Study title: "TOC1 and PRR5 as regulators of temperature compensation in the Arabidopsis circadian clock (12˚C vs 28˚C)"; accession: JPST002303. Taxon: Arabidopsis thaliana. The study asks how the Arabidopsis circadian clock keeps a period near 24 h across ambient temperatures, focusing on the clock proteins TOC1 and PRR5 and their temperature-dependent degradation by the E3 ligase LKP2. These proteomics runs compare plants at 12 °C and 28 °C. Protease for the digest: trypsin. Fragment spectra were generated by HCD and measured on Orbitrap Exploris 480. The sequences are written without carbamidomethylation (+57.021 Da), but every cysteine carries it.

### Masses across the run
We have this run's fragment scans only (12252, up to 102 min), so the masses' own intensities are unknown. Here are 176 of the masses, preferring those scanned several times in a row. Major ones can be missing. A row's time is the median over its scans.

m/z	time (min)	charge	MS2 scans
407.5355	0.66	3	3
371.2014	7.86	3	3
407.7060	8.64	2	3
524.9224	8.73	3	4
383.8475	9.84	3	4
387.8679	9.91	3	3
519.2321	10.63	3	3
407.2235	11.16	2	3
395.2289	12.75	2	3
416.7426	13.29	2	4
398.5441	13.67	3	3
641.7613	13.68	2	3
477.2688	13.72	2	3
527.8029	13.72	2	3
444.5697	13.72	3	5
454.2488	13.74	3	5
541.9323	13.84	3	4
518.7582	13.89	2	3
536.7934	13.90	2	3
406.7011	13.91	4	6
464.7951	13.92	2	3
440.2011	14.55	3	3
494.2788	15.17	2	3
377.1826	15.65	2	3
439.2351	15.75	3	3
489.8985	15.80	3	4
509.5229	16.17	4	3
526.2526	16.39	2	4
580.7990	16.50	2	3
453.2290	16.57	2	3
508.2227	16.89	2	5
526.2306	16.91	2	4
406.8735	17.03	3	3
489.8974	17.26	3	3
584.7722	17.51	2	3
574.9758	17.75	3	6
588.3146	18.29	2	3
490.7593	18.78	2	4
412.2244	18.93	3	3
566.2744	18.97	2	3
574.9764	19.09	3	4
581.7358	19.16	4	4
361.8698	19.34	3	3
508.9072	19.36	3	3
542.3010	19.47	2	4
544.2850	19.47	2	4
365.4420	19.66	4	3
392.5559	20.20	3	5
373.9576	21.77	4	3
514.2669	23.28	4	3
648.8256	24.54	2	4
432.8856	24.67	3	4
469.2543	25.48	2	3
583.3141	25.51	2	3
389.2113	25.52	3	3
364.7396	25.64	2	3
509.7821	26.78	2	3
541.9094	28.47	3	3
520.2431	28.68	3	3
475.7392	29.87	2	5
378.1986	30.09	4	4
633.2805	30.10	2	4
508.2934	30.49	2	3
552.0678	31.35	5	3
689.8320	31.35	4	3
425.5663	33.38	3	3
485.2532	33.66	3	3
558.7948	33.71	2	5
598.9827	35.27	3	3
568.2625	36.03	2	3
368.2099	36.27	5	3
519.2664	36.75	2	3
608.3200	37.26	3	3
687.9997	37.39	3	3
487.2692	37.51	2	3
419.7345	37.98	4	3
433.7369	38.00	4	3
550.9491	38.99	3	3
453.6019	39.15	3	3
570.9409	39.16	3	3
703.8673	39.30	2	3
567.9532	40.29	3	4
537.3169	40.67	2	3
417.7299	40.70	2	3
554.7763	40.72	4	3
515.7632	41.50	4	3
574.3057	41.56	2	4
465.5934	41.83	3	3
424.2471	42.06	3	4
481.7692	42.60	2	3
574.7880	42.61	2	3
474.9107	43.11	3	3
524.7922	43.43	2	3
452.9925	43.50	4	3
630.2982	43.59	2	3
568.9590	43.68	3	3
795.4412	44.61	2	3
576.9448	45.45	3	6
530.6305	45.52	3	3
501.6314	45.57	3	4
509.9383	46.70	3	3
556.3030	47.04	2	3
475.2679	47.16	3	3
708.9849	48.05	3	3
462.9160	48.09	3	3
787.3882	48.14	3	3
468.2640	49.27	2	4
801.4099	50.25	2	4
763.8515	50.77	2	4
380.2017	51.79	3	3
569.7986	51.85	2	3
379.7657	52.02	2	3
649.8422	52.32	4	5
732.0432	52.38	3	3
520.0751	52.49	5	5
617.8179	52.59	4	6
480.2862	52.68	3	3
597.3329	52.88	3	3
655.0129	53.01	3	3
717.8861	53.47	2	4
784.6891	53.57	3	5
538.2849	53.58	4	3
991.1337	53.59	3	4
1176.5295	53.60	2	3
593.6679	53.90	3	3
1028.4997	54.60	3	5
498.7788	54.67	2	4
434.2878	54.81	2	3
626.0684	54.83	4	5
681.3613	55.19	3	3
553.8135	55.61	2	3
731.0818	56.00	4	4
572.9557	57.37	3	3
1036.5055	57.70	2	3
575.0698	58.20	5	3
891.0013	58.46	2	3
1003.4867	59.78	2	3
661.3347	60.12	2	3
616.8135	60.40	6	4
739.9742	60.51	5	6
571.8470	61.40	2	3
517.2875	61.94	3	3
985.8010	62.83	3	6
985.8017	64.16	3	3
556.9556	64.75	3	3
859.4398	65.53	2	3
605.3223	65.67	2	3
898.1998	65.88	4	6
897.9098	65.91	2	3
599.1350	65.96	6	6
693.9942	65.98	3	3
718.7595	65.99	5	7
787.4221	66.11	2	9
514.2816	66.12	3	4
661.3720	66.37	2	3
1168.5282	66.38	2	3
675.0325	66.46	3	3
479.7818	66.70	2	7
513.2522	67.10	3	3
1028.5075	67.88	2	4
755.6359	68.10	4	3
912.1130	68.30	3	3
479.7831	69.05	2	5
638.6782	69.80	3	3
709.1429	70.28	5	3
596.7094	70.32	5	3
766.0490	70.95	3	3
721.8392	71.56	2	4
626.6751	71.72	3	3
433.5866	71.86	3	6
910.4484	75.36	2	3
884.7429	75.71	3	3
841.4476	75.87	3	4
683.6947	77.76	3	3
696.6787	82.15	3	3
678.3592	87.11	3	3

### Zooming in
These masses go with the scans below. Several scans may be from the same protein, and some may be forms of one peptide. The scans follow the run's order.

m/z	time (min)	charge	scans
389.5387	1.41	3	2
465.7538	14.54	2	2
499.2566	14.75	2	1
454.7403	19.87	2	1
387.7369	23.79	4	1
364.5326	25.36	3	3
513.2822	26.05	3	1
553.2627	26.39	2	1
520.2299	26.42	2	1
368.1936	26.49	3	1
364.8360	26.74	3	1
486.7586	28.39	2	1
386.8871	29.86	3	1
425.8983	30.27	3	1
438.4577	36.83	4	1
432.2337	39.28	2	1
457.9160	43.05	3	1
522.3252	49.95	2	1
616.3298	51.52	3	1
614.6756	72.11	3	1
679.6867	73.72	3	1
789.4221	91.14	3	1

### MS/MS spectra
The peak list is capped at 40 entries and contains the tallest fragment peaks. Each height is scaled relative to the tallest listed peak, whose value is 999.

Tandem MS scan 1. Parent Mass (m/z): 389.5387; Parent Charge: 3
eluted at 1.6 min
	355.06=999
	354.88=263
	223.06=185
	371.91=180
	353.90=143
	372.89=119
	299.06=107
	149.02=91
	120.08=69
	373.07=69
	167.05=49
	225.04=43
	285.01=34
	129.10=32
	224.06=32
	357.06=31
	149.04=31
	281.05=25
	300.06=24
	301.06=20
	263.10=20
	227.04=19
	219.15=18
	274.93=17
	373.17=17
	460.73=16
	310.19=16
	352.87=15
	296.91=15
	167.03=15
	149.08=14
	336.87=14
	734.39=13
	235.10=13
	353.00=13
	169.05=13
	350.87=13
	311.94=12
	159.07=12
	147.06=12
Fragment ions: imm F 120.08; a2 219.15; y5²⁺ 310.19; y8²⁺ 460.73; y6 734.39
Possible identities:
#1 VFDADTKKDK	0.90
From: 26S proteasome non-ATPase regulatory subunit 12 homolog A (RPN5A, Q9FIB6)

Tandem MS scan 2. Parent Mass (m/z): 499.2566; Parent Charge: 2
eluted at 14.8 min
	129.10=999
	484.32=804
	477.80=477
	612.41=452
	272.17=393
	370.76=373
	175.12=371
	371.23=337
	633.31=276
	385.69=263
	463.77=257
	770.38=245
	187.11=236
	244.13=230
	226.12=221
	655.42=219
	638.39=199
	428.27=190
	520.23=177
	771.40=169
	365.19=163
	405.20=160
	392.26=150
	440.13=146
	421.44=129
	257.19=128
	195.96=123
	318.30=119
Fragment ions: y1 175.12; b3 365.19; y6²⁺ 385.69; y3 405.20; y4 520.23; y5 633.31
Possible identities:
#1 NLHLDETR	0.99
From: Probable E3 ubiquitin-protein ligase RHG1A (RHG1A, Q9FMM4)

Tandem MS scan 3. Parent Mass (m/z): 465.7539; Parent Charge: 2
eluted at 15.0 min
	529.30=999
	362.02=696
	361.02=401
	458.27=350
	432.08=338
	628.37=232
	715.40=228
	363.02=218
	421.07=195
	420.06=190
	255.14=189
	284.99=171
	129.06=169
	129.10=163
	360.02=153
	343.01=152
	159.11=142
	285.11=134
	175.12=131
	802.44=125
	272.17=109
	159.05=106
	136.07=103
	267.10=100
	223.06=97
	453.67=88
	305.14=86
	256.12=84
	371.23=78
Fragment ions: b2 129.06; y1 175.12; y2-NH3 255.14; y2 272.17; b4-H2O 285.11; y3 371.23; y4 458.27; y5 529.30; y6 628.37; y7 715.40
Possible identities:
#1 AGSSVASVPR	0.99
From: hypothetical protein (At3g05545, A0A384L465)

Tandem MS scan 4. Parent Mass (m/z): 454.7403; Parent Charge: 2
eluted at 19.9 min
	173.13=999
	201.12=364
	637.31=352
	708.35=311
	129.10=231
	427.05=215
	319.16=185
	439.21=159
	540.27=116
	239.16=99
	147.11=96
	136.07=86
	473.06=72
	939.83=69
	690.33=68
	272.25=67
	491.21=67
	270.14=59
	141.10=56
Fragment ions: y1-H2O 129.10; imm Y 136.07; y1 147.11; a2 173.13; b2 201.12; internal APT 270.14; y5²⁺ 319.16; y3 439.21; internal PTYE 491.21; y4 540.27; y5 637.31; y6-H2O 690.33; y6 708.35
Possible identities:
#1 SLAPTYEK	0.99
From: Protein disulfide-isomerase like 2-1 (PDIL2-1, O22263)

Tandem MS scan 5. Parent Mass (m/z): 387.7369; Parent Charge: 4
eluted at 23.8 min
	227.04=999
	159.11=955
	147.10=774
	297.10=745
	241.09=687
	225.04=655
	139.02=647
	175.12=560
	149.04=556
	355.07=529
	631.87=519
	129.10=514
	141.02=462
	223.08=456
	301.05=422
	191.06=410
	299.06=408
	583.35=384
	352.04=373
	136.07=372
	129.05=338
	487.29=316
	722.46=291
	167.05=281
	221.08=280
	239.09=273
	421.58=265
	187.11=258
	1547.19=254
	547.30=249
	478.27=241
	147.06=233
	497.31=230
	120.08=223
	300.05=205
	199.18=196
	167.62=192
Fragment ions: a2 159.11; y1 175.12; b2 187.11; y11³⁺ 421.58; y4 497.31; y10²⁺ 583.35; y11²⁺ 631.87; y6 722.46
Possible identities:
#1 VSVPSVEKPKPKPR	0.90
From: Uridine 5'-monophosphate synthase (PYRE-F, Q42586)

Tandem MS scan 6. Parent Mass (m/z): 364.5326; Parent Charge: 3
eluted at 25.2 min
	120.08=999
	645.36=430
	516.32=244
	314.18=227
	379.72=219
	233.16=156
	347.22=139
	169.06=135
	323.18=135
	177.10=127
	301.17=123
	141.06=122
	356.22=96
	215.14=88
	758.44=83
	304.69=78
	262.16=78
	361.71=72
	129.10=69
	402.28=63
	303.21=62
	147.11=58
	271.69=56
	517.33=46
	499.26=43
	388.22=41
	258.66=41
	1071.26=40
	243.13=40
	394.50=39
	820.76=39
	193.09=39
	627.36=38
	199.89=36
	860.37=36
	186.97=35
Fragment ions: imm F 120.08; y1-H2O 129.10; y1 147.11; b2-H2O 169.06; internal IE-CO 215.14; internal IE 243.13; y4²⁺ 258.66; y2 303.21; y5-H2O²⁺ 314.18; y5²⁺ 323.18; y6²⁺ 379.72; y3 402.28; internal ENVR 499.26; y4 516.32; y5 645.36; y6 758.44
Possible identities:
#1 EGFIENVRK	0.99
From: Small ribosomal subunit protein uS8c (rps8, P56801)

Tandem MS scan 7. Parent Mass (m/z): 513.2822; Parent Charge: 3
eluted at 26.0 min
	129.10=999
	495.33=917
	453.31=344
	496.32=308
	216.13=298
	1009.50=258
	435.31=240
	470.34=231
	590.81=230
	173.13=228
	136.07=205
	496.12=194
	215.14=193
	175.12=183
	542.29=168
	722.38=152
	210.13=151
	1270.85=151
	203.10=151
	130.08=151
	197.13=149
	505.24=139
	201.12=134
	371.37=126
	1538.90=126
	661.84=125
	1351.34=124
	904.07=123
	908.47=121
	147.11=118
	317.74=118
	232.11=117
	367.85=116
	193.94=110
Fragment ions: -
Possible identities: unknown

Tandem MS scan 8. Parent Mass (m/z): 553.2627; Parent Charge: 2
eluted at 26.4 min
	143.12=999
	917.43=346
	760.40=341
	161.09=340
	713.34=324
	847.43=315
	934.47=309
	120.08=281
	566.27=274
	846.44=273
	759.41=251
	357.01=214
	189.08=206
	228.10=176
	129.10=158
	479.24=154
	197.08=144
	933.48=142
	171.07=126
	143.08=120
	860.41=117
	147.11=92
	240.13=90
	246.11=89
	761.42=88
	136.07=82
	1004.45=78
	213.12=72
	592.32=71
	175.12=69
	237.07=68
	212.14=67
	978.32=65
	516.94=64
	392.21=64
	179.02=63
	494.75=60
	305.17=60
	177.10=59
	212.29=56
Fragment ions: imm F 120.08; y1-H2O 129.10; y1 147.11; a2 161.09; b2-H2O 171.07; b2 189.08; b3-H2O 228.10; b3 246.11; y3 305.17; y4 392.21; y5 479.24; y6 566.27; y7 713.34; y8 860.41; y9 917.43; y10 1004.45
Possible identities:
#1 TSGFFSSSGTK	0.99
From: Uncharacterized Rho GTPase-activating protein At5g61530 (At5g61530, Q3E875)

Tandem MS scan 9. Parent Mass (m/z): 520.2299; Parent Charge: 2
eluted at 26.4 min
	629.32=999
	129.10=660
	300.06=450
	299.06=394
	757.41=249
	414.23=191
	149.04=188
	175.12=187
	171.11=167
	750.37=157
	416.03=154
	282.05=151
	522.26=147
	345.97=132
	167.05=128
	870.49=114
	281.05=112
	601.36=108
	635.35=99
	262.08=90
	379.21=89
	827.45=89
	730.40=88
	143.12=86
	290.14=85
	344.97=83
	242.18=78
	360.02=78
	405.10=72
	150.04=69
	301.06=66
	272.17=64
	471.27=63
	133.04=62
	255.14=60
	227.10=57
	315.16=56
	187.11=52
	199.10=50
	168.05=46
Fragment ions: a1 133.04; y1 175.12; y2-NH3 255.14; a2 262.08; y2 272.17; b3 405.10; y4 522.26; y5 635.35; y6 750.37
Possible identities:
#1 CEDISYPR	0.90
From: Casein kinase II subunit beta-3 (CKB3, O81275)

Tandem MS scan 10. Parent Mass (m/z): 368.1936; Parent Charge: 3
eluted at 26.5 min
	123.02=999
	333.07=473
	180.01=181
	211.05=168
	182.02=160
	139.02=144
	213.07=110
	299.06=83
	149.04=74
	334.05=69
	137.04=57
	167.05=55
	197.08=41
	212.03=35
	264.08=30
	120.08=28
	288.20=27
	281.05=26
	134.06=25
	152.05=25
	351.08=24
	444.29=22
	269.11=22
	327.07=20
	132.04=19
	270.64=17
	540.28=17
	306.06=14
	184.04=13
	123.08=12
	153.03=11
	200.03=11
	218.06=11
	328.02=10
Fragment ions: imm F 120.08; y4²⁺ 270.64; y2 288.20; y4 540.28
Possible identities:
#1 QSTFVHDLR	0.80
From: WD40 repeat-containing protein HOS15 (HOS15, Q9FN19), if the peptide is right

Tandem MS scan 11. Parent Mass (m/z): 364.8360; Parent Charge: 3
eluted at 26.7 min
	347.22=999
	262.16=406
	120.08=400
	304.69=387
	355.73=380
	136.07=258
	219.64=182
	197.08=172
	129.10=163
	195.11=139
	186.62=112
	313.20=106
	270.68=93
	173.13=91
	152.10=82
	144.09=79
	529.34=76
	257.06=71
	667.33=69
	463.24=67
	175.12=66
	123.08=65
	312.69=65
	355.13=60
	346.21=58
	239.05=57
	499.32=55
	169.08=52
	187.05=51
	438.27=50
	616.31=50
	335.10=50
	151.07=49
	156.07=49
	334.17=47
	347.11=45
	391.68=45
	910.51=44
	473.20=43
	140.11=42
Fragment ions: imm F 120.08; imm Y 136.07; y1 175.12; y5²⁺ 334.17; y3 463.24; y5 667.33
Possible identities:
#1 FYDGFCKR	0.90
From: Probable alpha,alpha-trehalose-phosphate synthase [UDP-forming] 7 (TPS7, Q9LMI0)

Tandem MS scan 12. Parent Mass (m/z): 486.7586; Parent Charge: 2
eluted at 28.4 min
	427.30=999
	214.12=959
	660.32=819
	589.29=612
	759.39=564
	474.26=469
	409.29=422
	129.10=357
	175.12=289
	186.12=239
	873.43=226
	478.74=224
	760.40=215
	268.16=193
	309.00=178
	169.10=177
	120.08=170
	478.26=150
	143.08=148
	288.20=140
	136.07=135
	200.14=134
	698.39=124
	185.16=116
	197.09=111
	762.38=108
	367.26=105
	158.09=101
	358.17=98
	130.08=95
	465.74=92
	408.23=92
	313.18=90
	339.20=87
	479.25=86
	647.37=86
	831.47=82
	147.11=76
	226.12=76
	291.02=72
Fragment ions: y1-NH3 158.09; y1 175.12; a2 186.12; b2-NH3 197.09; b2 214.12; b3 313.18; y3-NH3 358.17; y4 474.26; y5 589.29; y6 660.32; y7 759.39; y8 873.43
Possible identities:
#1 VNVADVAER	0.99
From: Uncharacterized Rho GTPase-activating protein At5g61530 (At5g61530, Q3E875)

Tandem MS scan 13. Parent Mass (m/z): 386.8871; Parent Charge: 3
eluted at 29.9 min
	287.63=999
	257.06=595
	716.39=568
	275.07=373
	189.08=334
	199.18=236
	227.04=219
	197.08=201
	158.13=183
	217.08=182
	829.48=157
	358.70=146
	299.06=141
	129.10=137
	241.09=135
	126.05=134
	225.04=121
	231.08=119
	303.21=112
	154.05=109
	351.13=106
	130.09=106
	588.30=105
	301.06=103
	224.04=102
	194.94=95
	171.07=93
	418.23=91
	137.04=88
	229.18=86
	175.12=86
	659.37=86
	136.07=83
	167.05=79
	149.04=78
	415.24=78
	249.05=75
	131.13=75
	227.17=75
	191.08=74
Fragment ions: y1-H2O 129.10; y1-NH3 130.09; a2 189.08; b2 217.08; y2 303.21; y7²⁺ 358.70; y8²⁺ 415.24; y3 418.23; y6 659.37; y7 716.39; y8 829.48
Possible identities:
#1 SEILGGAIDRK	0.99
From: Casein kinase II subunit beta-3 (CKB3, O81275) (or a close relative)

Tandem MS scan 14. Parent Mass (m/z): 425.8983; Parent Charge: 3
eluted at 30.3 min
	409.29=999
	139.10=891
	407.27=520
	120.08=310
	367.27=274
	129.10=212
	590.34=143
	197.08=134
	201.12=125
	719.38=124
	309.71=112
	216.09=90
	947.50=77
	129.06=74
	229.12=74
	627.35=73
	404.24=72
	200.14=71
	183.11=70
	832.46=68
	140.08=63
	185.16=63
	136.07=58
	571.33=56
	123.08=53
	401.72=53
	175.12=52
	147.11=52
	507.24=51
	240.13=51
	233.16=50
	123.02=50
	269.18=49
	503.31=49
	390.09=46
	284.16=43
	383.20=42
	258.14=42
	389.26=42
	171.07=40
Fragment ions: y1-H2O 129.10; y1 147.11; b2 216.09; y2-H2O 258.14; y3 404.24; y4 503.31; y5 590.34; y6 719.38; y7 832.46; y8 947.50
Possible identities:
#1 TNLDLESVKEK	0.90
From: 26S proteasome regulatory subunit 6A homolog B (RPT5B, O04019)

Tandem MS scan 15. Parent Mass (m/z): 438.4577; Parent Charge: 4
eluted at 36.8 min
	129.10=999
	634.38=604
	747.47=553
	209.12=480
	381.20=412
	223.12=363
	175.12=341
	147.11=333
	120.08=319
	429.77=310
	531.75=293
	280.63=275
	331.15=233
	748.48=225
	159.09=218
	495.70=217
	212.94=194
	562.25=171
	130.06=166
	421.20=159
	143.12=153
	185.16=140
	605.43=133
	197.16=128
Fragment ions: imm W 159.09; y1 175.12; b4²⁺ 223.12; b5²⁺ 280.63; y6²⁺ 381.20; b8²⁺ 495.70; y8²⁺ 531.75
Possible identities:
#1 HIGHDEWDVAMERR	0.90
From: NADH dehydrogenase [ubiquinone] 1 alpha subcomplex subunit 1 (At3g08610, Q9C9Z5)

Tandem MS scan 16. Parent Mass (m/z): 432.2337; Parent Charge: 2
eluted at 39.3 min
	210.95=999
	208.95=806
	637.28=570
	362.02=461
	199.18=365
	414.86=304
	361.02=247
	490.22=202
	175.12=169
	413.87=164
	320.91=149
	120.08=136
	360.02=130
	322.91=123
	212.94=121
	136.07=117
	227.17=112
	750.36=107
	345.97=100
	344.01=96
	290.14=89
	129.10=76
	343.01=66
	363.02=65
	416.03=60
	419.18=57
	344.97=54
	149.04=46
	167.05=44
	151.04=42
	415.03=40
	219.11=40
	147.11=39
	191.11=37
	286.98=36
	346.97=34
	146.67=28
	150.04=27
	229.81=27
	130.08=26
Fragment ions: imm F 120.08; y1 175.12; a2 199.18; b2 227.17; y2 290.14; y3 419.18; y4 490.22; y5 637.28; y6 750.36
Possible identities:
#1 LLFAEDR	0.99
From: Rhodanese-like domain-containing protein 4, chloroplastic (STR4, Q9M158)

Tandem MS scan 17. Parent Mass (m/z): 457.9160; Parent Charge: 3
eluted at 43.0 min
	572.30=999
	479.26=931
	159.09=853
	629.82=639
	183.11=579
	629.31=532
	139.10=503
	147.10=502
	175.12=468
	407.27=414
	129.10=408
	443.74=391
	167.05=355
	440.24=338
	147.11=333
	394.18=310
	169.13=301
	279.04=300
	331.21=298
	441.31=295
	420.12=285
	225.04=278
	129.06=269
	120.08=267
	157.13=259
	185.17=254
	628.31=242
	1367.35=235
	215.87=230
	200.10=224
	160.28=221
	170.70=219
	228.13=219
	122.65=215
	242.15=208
Fragment ions: -
Possible identities: no confident match

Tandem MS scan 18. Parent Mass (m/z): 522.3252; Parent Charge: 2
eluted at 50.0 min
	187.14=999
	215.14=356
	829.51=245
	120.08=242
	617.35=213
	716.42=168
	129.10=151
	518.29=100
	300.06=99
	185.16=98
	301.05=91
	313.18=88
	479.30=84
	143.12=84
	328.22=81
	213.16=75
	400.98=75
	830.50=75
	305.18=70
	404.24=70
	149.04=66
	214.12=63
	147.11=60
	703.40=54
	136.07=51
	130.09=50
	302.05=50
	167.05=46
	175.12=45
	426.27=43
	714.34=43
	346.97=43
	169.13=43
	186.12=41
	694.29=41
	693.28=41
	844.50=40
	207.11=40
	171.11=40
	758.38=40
Fragment ions: y1-H2O 129.10; y1-NH3 130.09; internal VA-CO 143.12; y1 147.11; internal VA 171.11; internal LV-CO 185.16; internal VN-CO 186.12; a2 187.14; internal LV 213.16; internal VN 214.12; b2 215.14; y3 305.18; internal VVN 313.18; b3 328.22; y4 404.24; y5 518.29; y6 617.35; y7 716.42; y8 829.51
Possible identities:
#1 TLLVVNVASK	0.99
From: Probable glutathione peroxidase 2 (GPX2, O04922)

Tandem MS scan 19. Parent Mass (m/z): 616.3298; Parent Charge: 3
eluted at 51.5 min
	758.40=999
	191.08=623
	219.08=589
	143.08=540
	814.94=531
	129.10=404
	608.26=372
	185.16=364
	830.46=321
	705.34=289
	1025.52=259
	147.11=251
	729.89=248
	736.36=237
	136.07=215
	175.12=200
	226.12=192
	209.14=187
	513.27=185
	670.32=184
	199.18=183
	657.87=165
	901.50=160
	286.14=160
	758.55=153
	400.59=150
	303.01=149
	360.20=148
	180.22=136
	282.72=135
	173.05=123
Fragment ions: internal GD 173.05; y1 175.12; a2 191.08; b2 219.08; internal LGD 286.14; y12²⁺ 657.87; y14²⁺ 729.89; y15²⁺ 758.40; y16²⁺ 814.94; y7 830.46; y8 901.50
Possible identities:
#1 SMIGGSLGDKAGEDLKLR	0.90
From: 26S proteasome non-ATPase regulatory subunit 12 homolog A (RPN5A, Q9FIB6)

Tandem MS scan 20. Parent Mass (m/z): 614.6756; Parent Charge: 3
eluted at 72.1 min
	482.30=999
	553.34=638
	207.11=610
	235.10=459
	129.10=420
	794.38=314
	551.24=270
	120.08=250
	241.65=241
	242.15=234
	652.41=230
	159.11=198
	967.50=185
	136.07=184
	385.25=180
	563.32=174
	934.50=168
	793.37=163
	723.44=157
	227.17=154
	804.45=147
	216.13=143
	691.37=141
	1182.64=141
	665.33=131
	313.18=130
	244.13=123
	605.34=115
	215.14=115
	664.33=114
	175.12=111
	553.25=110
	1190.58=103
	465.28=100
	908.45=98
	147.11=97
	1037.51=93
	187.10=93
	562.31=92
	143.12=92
Fragment ions: imm F 120.08; y1 175.12; a2 207.11; internal SK 216.13; b2 235.10; y4²⁺ 241.65; internal LQ 242.15; internal KD 244.13; internal LQA 313.18; y3 385.25; y4-NH3 465.28; y4 482.30; y5 553.34; y6 652.41; y7 723.44; y15²⁺ 804.45; y9 967.50; y11 1182.64; b11 1190.58
Possible identities:
#1 SFLQAISKDEAVAPPLR	0.99
From: Eukaryotic translation initiation factor 3 subunit H (TIF3H1, Q9C5Z2)

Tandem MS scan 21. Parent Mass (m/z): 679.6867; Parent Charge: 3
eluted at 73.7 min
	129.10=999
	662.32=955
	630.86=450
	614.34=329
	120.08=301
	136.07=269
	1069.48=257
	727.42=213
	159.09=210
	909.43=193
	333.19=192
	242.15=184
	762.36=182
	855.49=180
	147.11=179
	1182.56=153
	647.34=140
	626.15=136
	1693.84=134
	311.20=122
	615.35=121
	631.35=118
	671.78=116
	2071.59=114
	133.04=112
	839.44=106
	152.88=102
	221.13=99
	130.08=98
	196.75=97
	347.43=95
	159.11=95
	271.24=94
Fragment ions: imm F 120.08; y1-H2O 129.10; y1-NH3 130.08; imm C(cam) 133.04; y1 147.11; imm W 159.09; y2 333.19; b6 614.34; y5 647.34; b7 727.42; y6 762.36; b8 855.49; y7 909.43; y8 1069.48; y9 1182.56
Possible identities:
#1 KAATEILQLCFDAKDWK	0.90
From: 26S proteasome non-ATPase regulatory subunit 12 homolog A (RPN5A, Q9FIB6)

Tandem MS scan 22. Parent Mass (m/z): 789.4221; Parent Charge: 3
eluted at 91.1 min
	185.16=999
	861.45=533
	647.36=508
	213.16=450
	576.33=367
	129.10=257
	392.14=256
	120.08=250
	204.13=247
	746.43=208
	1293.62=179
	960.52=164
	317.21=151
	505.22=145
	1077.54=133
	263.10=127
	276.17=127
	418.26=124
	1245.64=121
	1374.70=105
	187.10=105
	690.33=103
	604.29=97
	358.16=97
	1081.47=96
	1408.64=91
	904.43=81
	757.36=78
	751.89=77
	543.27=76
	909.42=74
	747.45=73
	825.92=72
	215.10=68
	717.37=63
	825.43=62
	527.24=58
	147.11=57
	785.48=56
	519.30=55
Fragment ions: imm F 120.08; y1-H2O 129.10; y1 147.11; a2 185.16; y2-NH3 187.10; y2 204.13; b2 213.16; internal VD 215.10; internal FD 263.10; internal FK 276.17; y3 317.21; internal DEI 358.16; internal FDE 392.14; y4 418.26; internal FDEI 505.22; y5 519.30; y6 576.33; b5 604.29; y7 647.36; b6 717.37; y8 746.43; y15²⁺ 751.89; y16²⁺ 825.43; y9 861.45; y10 960.52; y20²⁺ 1077.54; y13 1245.64; b11 1293.62; y14 1374.70
Possible identities:
#1 LVFDEIFKEGDLVDVAGTTIGK	0.99
From: Large ribosomal subunit protein uL3c (RPL3A, Q9SKX4)

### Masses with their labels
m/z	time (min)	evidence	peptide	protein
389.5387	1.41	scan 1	VFDADTKKDK	RPN5A
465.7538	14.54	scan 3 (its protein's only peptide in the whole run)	AGSSVASVPR	hypothetical protein (A0A384L465) (rests on one peptide)
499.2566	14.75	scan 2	NLHLDETR	RHG1A
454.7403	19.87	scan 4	SLAPTYEK	PDIL2-1
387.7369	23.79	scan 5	VSVPSVEKPKPKPR	PYRE-F
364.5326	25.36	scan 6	EGFIENVRK	rps8
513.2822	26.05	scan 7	no label	-
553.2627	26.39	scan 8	TSGFFSSSGTK	At5g61530
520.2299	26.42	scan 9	CEDISYPR	CKB3
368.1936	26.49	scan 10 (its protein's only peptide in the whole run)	QSTFVHDLR (uncertain)	HOS15, if the peptide is right (rests on one peptide)
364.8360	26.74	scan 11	FYDGFCKR	TPS7
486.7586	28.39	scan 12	VNVADVAER	At5g61530
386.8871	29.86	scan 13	SEILGGAIDRK	CKB3 (or a close relative)
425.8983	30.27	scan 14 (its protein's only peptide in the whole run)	TNLDLESVKEK	RPT5B (rests on one peptide)
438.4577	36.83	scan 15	HIGHDEWDVAMERR	At3g08610
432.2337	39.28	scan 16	LLFAEDR	STR4
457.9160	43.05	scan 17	no label	-
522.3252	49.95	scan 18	TLLVVNVASK	GPX2
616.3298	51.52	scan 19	SMIGGSLGDKAGEDLKLR	RPN5A
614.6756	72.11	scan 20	SFLQAISKDEAVAPPLR	TIF3H1
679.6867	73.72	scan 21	KAATEILQLCFDAKDWK	RPN5A
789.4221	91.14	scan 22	LVFDEIFKEGDLVDVAGTTIGK	RPL3A

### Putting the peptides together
- Scans 1, 19 and 21: 3 peptides of 26S proteasome non-ATPase regulatory subunit 12 homolog A (RPN5A, Q9FIB6). These scans cover residues 32-48, 180-189 and 323-340 of its 442 residues.
- Scans 8 and 12: 2 peptides of Uncharacterized Rho GTPase-activating protein At5g61530 (At5g61530, Q3E875). These scans cover residues 13-23 and 44-52 of its 376 residues.
- Scans 9 and 13: 2 peptides of Casein kinase II subunit beta-3 (CKB3, O81275). These scans cover residues 16-26 and 221-228 of its 276 residues. 1 of the peptides could also come from a close relative.